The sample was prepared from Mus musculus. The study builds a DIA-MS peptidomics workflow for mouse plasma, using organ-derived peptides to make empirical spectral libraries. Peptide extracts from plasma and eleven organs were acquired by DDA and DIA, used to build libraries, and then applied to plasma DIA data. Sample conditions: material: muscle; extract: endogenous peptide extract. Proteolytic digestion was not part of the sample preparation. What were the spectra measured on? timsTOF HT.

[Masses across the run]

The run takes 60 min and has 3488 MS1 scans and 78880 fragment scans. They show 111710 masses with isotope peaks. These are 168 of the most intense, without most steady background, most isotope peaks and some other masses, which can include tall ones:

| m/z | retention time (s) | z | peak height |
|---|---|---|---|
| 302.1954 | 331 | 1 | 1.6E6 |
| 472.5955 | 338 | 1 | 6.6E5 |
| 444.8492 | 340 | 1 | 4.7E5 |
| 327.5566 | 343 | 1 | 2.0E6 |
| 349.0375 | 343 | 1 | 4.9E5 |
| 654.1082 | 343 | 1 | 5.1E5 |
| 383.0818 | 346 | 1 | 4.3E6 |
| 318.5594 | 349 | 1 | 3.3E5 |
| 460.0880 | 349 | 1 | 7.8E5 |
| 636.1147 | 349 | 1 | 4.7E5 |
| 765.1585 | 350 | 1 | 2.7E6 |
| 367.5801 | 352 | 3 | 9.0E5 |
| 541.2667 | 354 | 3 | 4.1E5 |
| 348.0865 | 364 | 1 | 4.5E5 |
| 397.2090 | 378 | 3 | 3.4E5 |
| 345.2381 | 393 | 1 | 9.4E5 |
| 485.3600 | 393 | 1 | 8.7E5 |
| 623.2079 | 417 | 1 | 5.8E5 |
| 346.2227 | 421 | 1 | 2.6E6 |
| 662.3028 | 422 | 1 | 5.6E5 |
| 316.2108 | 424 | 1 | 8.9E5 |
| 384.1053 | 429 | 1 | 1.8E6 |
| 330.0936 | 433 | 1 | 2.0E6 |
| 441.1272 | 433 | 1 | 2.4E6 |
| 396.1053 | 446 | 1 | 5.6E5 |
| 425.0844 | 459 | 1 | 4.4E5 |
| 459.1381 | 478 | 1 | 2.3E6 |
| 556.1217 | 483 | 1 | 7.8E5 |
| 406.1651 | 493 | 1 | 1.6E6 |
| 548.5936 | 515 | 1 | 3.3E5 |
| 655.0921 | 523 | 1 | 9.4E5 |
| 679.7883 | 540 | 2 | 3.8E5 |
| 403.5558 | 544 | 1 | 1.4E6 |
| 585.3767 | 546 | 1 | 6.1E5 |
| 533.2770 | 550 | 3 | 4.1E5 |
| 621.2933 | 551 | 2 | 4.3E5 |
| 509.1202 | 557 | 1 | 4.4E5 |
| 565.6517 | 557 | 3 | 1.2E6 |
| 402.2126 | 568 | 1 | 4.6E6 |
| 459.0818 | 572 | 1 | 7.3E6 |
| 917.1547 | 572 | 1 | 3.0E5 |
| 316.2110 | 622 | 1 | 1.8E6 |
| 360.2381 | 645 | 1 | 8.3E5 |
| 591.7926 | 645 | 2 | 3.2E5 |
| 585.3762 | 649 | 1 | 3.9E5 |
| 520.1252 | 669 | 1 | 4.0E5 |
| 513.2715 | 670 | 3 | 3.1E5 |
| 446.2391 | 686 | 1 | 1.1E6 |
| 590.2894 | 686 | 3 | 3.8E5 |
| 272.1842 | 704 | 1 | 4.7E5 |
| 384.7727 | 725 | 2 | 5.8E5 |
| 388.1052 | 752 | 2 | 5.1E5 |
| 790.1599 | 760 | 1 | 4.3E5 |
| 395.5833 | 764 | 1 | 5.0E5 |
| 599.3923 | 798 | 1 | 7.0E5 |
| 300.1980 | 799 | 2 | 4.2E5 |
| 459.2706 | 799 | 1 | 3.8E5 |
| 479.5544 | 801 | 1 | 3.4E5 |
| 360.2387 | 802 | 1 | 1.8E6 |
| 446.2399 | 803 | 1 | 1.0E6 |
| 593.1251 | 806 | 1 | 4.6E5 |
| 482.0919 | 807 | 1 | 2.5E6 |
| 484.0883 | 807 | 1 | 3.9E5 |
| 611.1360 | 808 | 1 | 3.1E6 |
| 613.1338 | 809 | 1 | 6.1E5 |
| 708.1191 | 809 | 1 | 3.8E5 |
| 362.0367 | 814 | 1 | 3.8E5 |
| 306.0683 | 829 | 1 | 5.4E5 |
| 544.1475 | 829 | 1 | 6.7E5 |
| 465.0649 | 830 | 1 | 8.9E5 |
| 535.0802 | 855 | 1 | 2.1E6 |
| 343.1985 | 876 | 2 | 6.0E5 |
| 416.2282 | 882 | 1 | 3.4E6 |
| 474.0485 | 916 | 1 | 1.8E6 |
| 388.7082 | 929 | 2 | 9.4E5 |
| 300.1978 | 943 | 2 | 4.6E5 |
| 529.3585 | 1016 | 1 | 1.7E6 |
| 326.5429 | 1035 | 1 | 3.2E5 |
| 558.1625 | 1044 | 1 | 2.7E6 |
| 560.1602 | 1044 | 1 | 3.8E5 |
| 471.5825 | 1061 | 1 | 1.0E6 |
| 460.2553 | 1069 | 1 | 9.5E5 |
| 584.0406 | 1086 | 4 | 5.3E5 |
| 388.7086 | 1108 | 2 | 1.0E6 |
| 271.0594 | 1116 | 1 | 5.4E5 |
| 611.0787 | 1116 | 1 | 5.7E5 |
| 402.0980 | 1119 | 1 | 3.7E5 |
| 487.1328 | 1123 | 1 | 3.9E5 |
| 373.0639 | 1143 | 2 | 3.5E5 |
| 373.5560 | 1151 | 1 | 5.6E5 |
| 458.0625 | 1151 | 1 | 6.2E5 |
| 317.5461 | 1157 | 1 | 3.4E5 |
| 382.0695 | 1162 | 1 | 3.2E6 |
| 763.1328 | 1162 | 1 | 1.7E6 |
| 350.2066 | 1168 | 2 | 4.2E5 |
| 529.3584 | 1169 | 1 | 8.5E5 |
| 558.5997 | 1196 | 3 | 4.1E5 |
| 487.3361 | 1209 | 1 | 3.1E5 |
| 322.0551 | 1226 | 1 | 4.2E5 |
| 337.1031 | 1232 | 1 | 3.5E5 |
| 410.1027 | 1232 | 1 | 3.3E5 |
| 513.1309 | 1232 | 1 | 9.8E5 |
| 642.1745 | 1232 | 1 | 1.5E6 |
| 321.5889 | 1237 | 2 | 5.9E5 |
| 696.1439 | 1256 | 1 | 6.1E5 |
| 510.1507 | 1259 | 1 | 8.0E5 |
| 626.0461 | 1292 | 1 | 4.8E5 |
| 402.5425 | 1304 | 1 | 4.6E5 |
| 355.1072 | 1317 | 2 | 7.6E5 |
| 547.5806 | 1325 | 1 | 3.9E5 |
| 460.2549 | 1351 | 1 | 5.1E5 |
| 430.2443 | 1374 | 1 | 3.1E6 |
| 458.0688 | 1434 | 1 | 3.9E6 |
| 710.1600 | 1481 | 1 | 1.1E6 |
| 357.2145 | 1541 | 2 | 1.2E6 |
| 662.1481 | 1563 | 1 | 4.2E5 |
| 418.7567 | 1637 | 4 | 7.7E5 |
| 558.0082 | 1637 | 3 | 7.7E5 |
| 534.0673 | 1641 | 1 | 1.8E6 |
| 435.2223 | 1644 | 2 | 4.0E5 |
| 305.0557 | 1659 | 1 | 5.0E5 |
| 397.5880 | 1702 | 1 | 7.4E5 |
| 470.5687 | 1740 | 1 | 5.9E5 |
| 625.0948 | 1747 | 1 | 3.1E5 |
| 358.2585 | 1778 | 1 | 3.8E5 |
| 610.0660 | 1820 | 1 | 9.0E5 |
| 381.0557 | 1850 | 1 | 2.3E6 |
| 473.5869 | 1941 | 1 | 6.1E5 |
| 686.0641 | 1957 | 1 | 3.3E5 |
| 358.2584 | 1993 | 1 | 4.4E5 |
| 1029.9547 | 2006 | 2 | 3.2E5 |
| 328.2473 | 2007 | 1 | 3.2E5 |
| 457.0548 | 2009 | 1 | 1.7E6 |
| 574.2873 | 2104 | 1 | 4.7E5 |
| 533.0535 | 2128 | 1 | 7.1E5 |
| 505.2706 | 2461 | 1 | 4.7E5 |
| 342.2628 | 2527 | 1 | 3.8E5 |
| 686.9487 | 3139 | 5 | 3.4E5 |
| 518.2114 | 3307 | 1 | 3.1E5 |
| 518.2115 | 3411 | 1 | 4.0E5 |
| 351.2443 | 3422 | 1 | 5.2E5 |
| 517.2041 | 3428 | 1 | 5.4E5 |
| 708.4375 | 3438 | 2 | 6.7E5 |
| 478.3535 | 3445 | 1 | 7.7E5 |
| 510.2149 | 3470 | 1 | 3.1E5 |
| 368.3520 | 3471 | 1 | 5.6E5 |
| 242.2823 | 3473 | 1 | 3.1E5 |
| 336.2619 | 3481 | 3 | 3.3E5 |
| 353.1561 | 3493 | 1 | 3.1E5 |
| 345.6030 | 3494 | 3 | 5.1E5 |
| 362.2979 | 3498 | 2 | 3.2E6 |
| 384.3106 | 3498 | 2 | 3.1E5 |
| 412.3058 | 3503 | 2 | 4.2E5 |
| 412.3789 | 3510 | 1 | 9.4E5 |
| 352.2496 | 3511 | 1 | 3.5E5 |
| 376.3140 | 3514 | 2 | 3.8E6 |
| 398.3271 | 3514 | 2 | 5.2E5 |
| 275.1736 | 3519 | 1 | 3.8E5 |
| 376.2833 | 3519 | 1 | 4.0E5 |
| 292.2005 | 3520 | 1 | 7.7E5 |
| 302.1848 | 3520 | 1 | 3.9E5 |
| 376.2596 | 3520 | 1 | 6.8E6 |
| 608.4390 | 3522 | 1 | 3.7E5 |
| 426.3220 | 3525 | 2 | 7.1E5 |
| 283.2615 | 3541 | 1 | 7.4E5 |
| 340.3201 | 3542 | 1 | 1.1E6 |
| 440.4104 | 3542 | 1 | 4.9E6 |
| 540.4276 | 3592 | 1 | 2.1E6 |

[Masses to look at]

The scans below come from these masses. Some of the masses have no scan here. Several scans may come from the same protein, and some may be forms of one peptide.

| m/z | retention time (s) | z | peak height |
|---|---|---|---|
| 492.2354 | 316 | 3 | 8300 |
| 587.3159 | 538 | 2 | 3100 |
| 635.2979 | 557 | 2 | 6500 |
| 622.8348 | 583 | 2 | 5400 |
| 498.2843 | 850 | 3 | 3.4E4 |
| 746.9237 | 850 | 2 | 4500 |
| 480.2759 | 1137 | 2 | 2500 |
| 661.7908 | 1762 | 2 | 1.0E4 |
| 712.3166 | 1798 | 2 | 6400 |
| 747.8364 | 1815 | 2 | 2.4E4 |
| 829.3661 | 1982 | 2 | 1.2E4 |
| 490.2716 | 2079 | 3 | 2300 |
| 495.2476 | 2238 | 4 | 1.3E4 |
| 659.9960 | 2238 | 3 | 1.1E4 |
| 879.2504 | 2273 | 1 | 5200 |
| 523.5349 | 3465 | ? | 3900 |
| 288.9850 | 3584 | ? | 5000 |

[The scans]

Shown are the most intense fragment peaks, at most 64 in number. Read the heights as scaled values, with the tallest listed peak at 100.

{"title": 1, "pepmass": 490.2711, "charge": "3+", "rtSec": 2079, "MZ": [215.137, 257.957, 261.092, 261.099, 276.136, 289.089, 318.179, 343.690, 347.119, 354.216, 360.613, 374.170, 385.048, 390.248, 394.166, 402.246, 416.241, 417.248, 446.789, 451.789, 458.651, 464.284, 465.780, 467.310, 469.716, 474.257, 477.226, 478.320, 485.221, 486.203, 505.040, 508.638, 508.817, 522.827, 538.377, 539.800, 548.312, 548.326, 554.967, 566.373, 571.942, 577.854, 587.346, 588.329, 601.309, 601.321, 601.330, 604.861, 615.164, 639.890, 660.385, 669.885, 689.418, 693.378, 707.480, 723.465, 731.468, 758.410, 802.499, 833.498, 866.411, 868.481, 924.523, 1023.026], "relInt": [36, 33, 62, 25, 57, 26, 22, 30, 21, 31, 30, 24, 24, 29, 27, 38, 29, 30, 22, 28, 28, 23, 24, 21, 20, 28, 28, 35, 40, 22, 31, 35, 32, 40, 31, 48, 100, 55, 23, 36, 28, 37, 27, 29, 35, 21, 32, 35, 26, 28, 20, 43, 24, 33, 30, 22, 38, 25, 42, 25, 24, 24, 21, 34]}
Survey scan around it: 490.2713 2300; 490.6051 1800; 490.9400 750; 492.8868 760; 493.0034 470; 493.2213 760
Explained peaks: none made
Plausible peptides: unassigned

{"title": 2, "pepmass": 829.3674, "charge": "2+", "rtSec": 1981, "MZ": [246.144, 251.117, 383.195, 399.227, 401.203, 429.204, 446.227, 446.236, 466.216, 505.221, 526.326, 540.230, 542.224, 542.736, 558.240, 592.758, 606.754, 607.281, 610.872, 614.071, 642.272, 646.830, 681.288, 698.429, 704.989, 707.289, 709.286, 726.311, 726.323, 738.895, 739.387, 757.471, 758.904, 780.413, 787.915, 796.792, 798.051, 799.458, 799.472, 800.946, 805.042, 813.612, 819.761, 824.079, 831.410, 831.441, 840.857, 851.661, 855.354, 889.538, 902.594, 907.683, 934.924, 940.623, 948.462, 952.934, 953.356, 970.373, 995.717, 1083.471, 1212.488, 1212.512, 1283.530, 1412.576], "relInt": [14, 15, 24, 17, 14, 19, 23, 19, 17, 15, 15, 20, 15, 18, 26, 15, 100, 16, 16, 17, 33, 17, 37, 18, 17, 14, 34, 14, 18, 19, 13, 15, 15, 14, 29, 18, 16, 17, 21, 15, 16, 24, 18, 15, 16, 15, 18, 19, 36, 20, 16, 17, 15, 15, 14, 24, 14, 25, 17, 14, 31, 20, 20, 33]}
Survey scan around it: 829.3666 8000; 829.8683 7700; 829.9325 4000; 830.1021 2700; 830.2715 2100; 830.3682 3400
Explained peaks: 246.144 -> y2, 446.227 -> y4, 726.311 -> b6, 855.354 -> b7, 970.373 -> b8, 1083.471 -> b9, 1212.512 -> b10, 1283.530 -> b11, 1412.576 -> b12, 429.204 -> y4-NH3, 558.240 -> y5-NH3, 709.286 -> b6-NH3, 953.356 -> b8-NH3
Plausible peptides:
* YATENFEDLEAEVQ	99%
Source protein: Atypical kinase COQ8A, mitochondrial (Coq8a, Q60936)

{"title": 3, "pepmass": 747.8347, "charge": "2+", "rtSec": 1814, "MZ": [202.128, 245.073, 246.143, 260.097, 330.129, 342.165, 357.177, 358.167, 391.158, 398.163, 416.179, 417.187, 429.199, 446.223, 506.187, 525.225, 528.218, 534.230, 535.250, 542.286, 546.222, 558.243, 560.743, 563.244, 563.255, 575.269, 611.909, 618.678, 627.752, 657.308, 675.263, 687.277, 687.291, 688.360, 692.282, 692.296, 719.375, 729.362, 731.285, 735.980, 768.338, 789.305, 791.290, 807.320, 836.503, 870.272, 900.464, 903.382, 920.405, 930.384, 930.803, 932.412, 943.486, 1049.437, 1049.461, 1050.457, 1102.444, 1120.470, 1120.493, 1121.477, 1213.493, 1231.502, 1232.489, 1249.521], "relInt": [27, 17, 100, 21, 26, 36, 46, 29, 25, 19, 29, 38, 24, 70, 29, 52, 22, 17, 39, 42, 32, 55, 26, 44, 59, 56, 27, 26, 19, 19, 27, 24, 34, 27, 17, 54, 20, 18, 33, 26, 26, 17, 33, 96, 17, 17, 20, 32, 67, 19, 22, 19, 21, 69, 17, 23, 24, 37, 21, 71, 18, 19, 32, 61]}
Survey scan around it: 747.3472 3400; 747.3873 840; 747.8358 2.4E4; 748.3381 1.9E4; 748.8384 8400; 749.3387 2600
Against scan 2, this peptide measures about 163.07 Da lighter. Shared peaks include that scan's y2 and y4. Moved by the same mass: scan 2's b6 to 563.244 (b5 here), b7 to 692.282 (b6 here), b8 to 807.320 (b7 here), b9 to 920.405 (b8 here), b10 to 1049.437 (b9 here).
Explained peaks: 246.143 -> y2, 446.223 -> y4, 575.269 -> y5, 688.360 -> y6, 932.412 -> y8, 416.179 -> b4, 563.244 -> b5, 692.282 -> b6, 807.320 -> b7, 920.405 -> b8, 1049.437 -> b9, 1120.470 -> b10, 1249.521 -> b11, 357.177 -> y3-H2O, 358.167 -> y3-NH3, 429.199 -> y4-NH3, 558.243 -> y5-NH3, 398.163 -> b4-H2O, 546.222 -> b5-NH3, 675.263 -> b6-NH3, 789.305 -> b7-H2O, 903.382 -> b8-NH3, 1231.502 -> b11-H2O, 1232.489 -> b11-NH3, 535.250 -> a5, 330.129 -> EAE internal, 391.158 -> ENF internal, 506.187 -> NFED internal
Plausible peptides:
* ATENFEDLEAEVQ	99%
Source protein: Atypical kinase COQ8A, mitochondrial (Coq8a, Q60936)

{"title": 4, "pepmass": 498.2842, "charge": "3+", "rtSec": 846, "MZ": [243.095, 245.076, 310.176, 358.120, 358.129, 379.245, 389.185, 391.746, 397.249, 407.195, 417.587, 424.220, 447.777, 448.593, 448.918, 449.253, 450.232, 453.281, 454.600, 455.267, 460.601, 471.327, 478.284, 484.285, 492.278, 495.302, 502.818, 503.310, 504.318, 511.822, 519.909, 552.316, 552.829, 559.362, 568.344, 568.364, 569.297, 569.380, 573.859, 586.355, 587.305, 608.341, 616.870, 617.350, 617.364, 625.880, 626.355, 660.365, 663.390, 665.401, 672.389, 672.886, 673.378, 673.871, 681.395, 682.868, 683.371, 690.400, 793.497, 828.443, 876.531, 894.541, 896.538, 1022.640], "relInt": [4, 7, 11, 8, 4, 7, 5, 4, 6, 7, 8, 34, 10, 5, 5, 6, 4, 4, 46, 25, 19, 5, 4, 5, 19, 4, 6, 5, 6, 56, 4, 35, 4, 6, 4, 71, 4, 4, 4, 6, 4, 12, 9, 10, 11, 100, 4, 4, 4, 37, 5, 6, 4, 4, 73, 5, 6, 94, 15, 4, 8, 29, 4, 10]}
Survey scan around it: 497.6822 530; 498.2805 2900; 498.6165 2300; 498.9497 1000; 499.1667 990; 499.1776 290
Explained peaks: 310.176 -> y2, 424.220 -> y3, 552.316 -> y4, 665.401 -> y5, 793.497 -> y6, 397.249 -> y6(2+), 894.541 -> y7, 447.777 -> y7(2+), 1022.640 -> y8, 511.822 -> y8(2+), 568.364 -> y9(2+), 379.245 -> y9(3+), 625.880 -> y10(2+), 417.587 -> y10(3+), 690.400 -> y11(2+), 460.601 -> y11(3+), 243.095 -> b2, 358.120 -> b3, 828.443 -> b7, 673.871 -> b11(2+), 407.195 -> y3-NH3, 876.531 -> y7-H2O, 502.818 -> y8-H2O(2+), 503.310 -> y8-NH3(2+), 559.362 -> y9-H2O(2+), 616.870 -> y10-H2O(2+), 617.364 -> y10-NH3(2+), 681.395 -> y11-H2O(2+), 492.278 -> precursor-H2O(3+), 245.076 -> ED internal, 471.327 -> IKTK internal
Plausible peptides:
* [Acetyl]-AEDIKTKIKNYK	99%
Source protein: Cytochrome c oxidase subunit 6B1 (Cox6b1, P56391)

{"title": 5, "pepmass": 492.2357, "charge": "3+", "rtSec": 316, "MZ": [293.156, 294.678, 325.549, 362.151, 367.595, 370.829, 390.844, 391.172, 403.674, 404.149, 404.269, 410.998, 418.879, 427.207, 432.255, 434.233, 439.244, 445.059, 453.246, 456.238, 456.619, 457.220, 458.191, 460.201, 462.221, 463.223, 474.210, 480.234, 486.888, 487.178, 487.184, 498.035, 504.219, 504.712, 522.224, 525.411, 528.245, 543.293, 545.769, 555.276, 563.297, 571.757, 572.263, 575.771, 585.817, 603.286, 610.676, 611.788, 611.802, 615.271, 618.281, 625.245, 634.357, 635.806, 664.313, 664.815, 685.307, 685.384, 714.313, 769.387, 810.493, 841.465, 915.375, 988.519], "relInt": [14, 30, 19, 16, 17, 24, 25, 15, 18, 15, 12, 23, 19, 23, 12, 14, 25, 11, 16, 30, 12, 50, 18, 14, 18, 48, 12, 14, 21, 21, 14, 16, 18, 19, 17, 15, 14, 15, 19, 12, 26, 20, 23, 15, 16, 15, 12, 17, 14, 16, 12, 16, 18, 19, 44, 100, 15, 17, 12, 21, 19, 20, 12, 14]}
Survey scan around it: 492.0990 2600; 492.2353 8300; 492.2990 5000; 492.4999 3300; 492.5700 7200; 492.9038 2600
Explained peaks: 487.178 -> y4, 615.271 -> y5, 915.375 -> y8, 458.191 -> y8(2+), 522.224 -> y9(2+), 571.757 -> y10(2+), 635.806 -> y11(2+), 664.313 -> y12(2+), 432.255 -> b4, 988.519 -> b9, 563.297 -> b10(2+), 543.293 -> b5-NH3, 572.263 -> y10(2+) isotope
Plausible peptides:
* FGKVQGQDKHEDS	99%
Source protein: Atypical kinase COQ8A, mitochondrial (Coq8a, Q60936)

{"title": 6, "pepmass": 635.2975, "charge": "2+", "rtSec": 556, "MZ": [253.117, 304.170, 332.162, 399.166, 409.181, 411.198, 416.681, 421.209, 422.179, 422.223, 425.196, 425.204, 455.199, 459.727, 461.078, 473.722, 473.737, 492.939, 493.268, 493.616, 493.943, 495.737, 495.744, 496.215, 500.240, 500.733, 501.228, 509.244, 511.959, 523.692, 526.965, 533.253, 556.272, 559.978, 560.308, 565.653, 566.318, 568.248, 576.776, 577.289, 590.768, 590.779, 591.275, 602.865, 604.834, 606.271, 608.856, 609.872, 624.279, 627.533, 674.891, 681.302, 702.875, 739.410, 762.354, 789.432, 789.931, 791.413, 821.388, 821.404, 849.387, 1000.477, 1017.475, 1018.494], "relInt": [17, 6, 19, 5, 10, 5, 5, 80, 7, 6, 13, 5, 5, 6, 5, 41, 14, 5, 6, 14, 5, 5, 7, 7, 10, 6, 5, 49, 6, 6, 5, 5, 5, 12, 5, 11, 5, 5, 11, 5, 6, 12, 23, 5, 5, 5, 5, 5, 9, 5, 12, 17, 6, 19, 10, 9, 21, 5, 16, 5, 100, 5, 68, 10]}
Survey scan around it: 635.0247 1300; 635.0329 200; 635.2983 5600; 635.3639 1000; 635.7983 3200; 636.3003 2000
Explained peaks: 253.117 -> y2, 421.209 -> y4, 409.181 -> b4, 496.215 -> b5, 624.279 -> b6, 681.302 -> b7, 849.387 -> b9, 425.196 -> b9(2+), 473.722 -> b10(2+), 1017.475 -> b11, 509.244 -> b11(2+), 590.768 -> b12(2+), 606.271 -> b6-H2O, 416.681 -> b9-NH3(2+), 500.240 -> b11-H2O(2+), 500.733 -> b11-NH3(2+), 821.388 -> a9, 332.162 -> PAY internal
Plausible peptides:
* SPSHSQGPAPAYA	99%
Source protein: Atypical kinase COQ8A, mitochondrial (Coq8a, Q60936)

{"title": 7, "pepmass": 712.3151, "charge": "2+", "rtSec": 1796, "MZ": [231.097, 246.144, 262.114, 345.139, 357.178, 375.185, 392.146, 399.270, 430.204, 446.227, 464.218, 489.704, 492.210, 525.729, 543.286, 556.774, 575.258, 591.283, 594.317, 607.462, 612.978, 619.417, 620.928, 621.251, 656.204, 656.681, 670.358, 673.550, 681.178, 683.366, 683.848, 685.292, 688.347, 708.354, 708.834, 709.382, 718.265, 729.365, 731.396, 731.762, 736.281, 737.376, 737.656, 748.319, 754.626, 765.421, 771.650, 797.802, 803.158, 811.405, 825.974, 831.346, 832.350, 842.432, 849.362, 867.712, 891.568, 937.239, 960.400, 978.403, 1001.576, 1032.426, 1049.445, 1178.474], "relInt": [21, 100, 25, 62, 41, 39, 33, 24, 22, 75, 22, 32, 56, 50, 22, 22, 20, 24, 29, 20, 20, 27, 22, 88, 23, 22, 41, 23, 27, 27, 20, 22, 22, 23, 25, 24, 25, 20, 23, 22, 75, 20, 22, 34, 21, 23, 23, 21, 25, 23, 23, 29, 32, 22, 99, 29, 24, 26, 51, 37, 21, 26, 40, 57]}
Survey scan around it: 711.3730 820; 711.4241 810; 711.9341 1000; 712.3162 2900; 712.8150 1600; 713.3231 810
Compared with scan 3, the neutral mass is about 71.04 Da lighter. The peaks in common include that scan's y2, y4, y5 and y6. Shifted by that mass: that scan's b4 to 345.139 (b3 here), b5 to 492.210 (b4 here), b6 to 621.251 (b5 here), b7 to 736.281 (b6 here), b8 to 849.362 (b7 here).
Explained peaks: 246.144 -> y2, 375.185 -> y3, 446.227 -> y4, 575.258 -> y5, 688.347 -> y6, 231.097 -> b2, 345.139 -> b3, 492.210 -> b4, 621.251 -> b5, 736.281 -> b6, 849.362 -> b7, 978.403 -> b8, 1049.445 -> b9, 1178.474 -> b10, 357.178 -> y3-H2O, 718.265 -> b6-H2O, 831.346 -> b7-H2O, 832.350 -> b7-NH3, 960.400 -> b8-H2O, 1032.426 -> b9-NH3, 392.146 -> FED internal
Plausible peptides:
* TENFEDLEAEVQ	99%
Source protein: Atypical kinase COQ8A, mitochondrial (Coq8a, Q60936)

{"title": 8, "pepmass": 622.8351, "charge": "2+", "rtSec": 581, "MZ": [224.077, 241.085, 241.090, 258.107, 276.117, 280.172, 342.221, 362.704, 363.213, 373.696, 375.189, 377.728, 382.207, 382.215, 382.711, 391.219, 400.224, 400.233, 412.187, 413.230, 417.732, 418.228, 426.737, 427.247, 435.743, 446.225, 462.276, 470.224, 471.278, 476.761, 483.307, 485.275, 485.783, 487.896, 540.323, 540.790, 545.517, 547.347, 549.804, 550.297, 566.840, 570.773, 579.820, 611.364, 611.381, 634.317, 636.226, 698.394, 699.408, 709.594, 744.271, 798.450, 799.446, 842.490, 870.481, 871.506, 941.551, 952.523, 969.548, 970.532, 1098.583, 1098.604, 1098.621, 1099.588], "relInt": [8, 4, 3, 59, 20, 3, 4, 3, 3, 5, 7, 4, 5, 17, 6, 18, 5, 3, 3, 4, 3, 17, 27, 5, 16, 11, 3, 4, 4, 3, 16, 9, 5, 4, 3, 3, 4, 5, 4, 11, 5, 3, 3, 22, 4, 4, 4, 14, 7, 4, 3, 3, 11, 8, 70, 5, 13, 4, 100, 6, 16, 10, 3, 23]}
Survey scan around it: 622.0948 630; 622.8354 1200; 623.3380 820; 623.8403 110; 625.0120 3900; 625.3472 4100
Explained peaks: 276.117 -> y2, 375.189 -> y3, 446.225 -> y4, 483.307 -> b5, 611.364 -> b6, 698.394 -> b7, 799.446 -> b8, 400.224 -> b8(2+), 870.481 -> b9, 435.743 -> b9(2+), 969.548 -> b10, 485.275 -> b10(2+), 1098.583 -> b11, 549.804 -> b11(2+), 258.107 -> y2-H2O, 391.219 -> b8-H2O(2+), 426.737 -> b9-H2O(2+), 952.523 -> b10-NH3, 476.761 -> b10-NH3(2+), 540.790 -> b11-H2O(2+), 842.490 -> a9, 941.551 -> a10
Plausible peptides:
* AARALQSTAVEQ	99%
Source protein: Atypical kinase COQ8A, mitochondrial (Coq8a, Q60936)

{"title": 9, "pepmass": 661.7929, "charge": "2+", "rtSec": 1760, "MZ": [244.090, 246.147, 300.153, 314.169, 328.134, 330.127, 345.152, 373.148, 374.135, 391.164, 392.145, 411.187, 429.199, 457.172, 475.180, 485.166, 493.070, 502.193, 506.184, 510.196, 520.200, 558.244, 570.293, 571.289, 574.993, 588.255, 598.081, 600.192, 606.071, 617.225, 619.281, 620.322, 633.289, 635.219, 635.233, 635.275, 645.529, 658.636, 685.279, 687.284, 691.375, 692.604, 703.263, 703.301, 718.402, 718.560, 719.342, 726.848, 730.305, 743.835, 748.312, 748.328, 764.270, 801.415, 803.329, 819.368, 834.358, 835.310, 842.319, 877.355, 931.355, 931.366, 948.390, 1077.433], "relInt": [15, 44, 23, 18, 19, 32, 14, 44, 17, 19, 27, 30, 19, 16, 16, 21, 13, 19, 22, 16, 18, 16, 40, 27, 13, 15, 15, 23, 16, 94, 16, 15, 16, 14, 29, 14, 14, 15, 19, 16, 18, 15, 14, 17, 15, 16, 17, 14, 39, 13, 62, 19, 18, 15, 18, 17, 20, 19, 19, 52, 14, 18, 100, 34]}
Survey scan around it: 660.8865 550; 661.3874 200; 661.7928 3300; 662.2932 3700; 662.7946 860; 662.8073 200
Compared with scan 7, this peptide measures about 101.04 Da lighter. Recurring here: that scan's y2. Shifted by that mass: scan 7's b3 to 244.090 (b2 here), b4 to 391.164 (b3 here), b5 to 520.200 (b4 here), b6 to 635.233 (b5 here), b7 to 748.312 (b6 here).
Explained peaks: 246.147 -> y2, 244.090 -> b2, 391.164 -> b3, 520.200 -> b4, 635.233 -> b5, 748.312 -> b6, 877.355 -> b7, 948.390 -> b8, 1077.433 -> b9, 429.199 -> y4-NH3, 558.244 -> y5-NH3, 373.148 -> b3-H2O, 374.135 -> b3-NH3, 502.193 -> b4-H2O, 617.225 -> b5-H2O, 730.305 -> b6-H2O, 931.366 -> b8-NH3, 300.153 -> AEV internal, 314.169 -> LEA internal, 330.127 -> EAE internal, 392.145 -> FED internal, 506.184 -> NFED internal
Plausible peptides:
* ENFEDLEAEVQ	99%
Source protein: Atypical kinase COQ8A, mitochondrial (Coq8a, Q60936)

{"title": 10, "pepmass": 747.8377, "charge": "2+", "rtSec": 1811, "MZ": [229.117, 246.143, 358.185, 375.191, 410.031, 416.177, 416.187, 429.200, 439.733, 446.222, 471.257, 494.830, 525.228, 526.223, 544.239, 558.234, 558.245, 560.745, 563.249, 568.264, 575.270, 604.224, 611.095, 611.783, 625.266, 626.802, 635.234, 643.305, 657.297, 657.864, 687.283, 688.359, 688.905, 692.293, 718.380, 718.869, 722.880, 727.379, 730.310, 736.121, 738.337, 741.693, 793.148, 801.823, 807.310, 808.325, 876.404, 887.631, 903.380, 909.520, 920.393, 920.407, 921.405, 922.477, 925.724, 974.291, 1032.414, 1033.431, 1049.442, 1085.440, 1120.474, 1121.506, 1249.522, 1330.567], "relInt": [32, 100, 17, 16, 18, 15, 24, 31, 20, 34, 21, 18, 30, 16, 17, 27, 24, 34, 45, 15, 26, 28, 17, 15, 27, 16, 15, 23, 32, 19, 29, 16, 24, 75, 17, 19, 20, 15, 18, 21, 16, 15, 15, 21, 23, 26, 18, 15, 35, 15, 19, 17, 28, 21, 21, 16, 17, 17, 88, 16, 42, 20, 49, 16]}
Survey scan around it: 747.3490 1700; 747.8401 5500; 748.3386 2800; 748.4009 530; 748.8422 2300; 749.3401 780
The same precursor as scan 3 and at about the same time. The peaks in common include scan 3's b8, b9, b10, b11, y2, y4, y5 and y6.
Explained peaks: 246.143 -> y2, 375.191 -> y3, 446.222 -> y4, 575.270 -> y5, 688.359 -> y6, 416.177 -> b4, 563.249 -> b5, 692.293 -> b6, 807.310 -> b7, 920.393 -> b8, 1049.442 -> b9, 1120.474 -> b10, 1249.522 -> b11, 229.117 -> y2-NH3, 429.200 -> y4-NH3, 558.245 -> y5-NH3, 903.380 -> b8-NH3, 1032.414 -> b9-NH3, 1330.567 -> b12-H2O
Plausible peptides:
* ATENFEDLEAEVQ	99%
Source protein: Atypical kinase COQ8A, mitochondrial (Coq8a, Q60936)

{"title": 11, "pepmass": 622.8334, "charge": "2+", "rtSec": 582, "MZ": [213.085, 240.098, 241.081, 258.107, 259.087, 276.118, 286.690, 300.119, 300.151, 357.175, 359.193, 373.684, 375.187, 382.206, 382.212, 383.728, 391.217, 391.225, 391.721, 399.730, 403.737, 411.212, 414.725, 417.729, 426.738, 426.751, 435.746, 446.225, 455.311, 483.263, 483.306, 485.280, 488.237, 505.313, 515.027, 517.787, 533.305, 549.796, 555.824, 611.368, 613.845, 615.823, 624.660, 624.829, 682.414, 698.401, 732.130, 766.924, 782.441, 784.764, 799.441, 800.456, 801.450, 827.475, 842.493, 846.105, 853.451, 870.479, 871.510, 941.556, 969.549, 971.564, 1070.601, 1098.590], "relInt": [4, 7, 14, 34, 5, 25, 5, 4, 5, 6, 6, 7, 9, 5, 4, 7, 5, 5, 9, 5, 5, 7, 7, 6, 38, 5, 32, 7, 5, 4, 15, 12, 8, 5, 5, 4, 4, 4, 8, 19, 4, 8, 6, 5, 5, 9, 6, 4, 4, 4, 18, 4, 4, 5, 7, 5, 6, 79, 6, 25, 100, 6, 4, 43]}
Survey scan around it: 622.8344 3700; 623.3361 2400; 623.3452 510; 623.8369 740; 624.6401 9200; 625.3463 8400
The same precursor as scan 8 and at about the same time. Shared peaks include that scan's b9(2+), b10, b10(2+), b11, b11(2+), y2, y3 and y4.
Explained peaks: 276.118 -> y2, 375.187 -> y3, 446.225 -> y4, 483.306 -> b5, 611.368 -> b6, 698.401 -> b7, 799.441 -> b8, 870.479 -> b9, 435.746 -> b9(2+), 969.549 -> b10, 485.280 -> b10(2+), 1098.590 -> b11, 549.796 -> b11(2+), 258.107 -> y2-H2O, 357.175 -> y3-H2O, 391.217 -> b8-H2O(2+), 853.451 -> b9-NH3, 426.738 -> b9-H2O(2+), 455.311 -> a5, 941.556 -> a10, 1070.601 -> a11, 359.193 -> STAV internal
Plausible peptides:
* AARALQSTAVEQ	99%
Source protein: Atypical kinase COQ8A, mitochondrial (Coq8a, Q60936)

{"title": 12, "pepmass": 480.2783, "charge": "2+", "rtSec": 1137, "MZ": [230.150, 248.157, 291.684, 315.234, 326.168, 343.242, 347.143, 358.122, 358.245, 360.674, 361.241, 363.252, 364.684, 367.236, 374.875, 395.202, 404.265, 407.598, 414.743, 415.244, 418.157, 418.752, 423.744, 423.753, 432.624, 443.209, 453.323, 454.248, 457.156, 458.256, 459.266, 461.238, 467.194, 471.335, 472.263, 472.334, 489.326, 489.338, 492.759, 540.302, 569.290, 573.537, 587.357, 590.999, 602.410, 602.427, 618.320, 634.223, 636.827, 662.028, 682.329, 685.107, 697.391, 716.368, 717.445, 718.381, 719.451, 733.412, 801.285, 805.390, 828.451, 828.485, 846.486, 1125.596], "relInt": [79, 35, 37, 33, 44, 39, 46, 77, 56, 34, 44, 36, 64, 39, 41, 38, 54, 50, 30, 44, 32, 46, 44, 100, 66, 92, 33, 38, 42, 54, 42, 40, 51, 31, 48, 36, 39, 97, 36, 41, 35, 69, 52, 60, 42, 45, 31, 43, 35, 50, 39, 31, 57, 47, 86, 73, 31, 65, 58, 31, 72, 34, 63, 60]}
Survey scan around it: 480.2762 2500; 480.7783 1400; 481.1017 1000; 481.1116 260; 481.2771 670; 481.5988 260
Relative to scan 4, this peptide measures about 533.29 Da lighter. Shared peaks include scan 4's b3 and b7. Moved by the same mass, divided by the ion's charge: scan 4's y8 to 489.338 (y4 here), y11(2+) to 423.753 (y7(2+) here).
Explained peaks: 361.241 -> y3, 489.338 -> y4, 602.427 -> y5, 717.445 -> y6, 846.486 -> y7, 423.753 -> y7(2+), 358.122 -> b3, 828.451 -> b7, 471.335 -> y4-H2O, 828.485 -> y7-H2O, 414.743 -> y7-H2O(2+), 415.244 -> y7-NH3(2+), 682.329 -> b6-H2O, 358.245 -> KTK internal, 458.256 -> DIKT internal
Plausible peptides:
* [Acetyl]-AEDIKTKI	90%
Source protein: Cytochrome c oxidase subunit 6B1 (Cox6b1, P56391)

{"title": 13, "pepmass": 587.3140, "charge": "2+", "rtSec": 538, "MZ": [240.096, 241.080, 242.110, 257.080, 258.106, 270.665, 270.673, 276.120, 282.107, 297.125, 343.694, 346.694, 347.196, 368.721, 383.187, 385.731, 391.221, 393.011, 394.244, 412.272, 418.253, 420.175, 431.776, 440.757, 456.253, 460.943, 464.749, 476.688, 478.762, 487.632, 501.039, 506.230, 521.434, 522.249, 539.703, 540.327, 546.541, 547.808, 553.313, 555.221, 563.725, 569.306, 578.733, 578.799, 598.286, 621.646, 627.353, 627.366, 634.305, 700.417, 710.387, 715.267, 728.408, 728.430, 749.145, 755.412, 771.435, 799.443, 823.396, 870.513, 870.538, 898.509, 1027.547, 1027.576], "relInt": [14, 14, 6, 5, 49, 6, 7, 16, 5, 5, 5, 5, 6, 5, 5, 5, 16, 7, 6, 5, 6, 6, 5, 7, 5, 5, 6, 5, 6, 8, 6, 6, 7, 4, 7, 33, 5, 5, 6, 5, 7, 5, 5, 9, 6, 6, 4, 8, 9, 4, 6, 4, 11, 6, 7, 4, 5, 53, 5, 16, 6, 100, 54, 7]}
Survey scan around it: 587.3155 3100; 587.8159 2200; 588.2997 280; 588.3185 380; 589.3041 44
Compared with scan 11, this peptide measures about 71.04 Da lighter. Shared peaks include scan 11's y2. Moved by the same mass: that scan's b5 to 412.272 (b4 here), b6 to 540.327 (b5 here), b7 to 627.353 (b6 here), b8 to 728.408 (b7 here), b9 to 799.443 (b8 here).
Explained peaks: 276.120 -> y2, 634.305 -> y6, 412.272 -> b4, 540.327 -> b5, 270.665 -> b5(2+), 627.353 -> b6, 728.408 -> b7, 799.443 -> b8, 898.509 -> b9, 1027.547 -> b10, 258.106 -> y2-H2O, 710.387 -> b7-H2O, 391.221 -> b8-H2O(2+), 440.757 -> b9-H2O(2+), 870.513 -> a9, 578.799 -> precursor-NH3(2+)
Plausible peptides:
* ARALQSTAVEQ	99%
Source protein: Atypical kinase COQ8A, mitochondrial (Coq8a, Q60936)

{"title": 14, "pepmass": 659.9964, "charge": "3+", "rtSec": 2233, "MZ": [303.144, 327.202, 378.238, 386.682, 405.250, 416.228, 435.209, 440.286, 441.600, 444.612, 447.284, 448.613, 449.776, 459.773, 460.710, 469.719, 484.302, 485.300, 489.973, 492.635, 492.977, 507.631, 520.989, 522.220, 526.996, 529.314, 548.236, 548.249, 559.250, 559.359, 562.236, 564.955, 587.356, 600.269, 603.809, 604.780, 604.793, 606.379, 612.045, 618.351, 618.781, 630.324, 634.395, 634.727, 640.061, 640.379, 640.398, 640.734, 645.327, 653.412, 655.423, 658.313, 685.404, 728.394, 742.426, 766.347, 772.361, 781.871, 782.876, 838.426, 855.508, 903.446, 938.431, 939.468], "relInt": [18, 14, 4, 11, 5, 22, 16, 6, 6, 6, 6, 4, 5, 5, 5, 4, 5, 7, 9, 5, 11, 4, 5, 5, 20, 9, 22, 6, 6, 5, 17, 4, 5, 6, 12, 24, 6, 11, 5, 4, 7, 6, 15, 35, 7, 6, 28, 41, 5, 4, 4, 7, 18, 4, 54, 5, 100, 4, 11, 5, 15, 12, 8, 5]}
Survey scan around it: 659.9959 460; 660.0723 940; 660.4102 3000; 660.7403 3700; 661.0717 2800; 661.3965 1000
Explained peaks: 303.144 -> y2, 416.228 -> y3, 529.314 -> y4, 685.404 -> y5, 742.426 -> y6, 618.781 -> b10(2+), 781.871 -> b13(2+), 838.426 -> b14(2+)
Plausible peptides:
* FGDPHYRTFDGRLLHF	90%
Source protein: Kielin/chordin-like protein (Kcp, Q3U492)

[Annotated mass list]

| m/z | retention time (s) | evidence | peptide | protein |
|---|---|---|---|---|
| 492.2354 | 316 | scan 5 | FGKVQGQDKHEDS | Coq8a |
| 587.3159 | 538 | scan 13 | ARALQSTAVEQ | Coq8a |
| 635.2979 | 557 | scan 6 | SPSHSQGPAPAYA | Coq8a |
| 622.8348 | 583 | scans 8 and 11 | AARALQSTAVEQ | Coq8a |
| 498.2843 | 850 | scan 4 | [Acetyl]-AEDIKTKIKNYK | Cox6b1 |
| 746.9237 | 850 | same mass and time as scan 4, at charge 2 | [Acetyl]-AEDIKTKIKNYK | Cox6b1 |
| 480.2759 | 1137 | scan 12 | [Acetyl]-AEDIKTKI | Cox6b1 |
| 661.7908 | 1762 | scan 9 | ENFEDLEAEVQ | Coq8a |
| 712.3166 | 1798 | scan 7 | TENFEDLEAEVQ | Coq8a |
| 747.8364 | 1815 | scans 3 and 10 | ATENFEDLEAEVQ | Coq8a |
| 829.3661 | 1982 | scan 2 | YATENFEDLEAEVQ | Coq8a |
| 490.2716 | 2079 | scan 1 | unassigned | - |
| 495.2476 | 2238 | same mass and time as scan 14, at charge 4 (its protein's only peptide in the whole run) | FGDPHYRTFDGRLLHF | Kcp (rests on one peptide) |
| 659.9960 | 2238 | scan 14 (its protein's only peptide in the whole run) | FGDPHYRTFDGRLLHF | Kcp (rests on one peptide) |
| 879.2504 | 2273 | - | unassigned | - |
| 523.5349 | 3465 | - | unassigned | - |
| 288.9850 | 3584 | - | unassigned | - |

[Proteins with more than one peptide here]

- Scans 2, 3, 5, 6, 7, 8, 9, 10, 11 and 13: 8 peptides of Atypical kinase COQ8A, mitochondrial (Coq8a, Q60936). These scans cover residues 39-50, 55-81 and 105-117 of its 645 residues.
- Scans 4 and 12: 2 peptides of Cytochrome c oxidase subunit 6B1 (Cox6b1, P56391). These scans cover residues 2-13 of its 86 residues.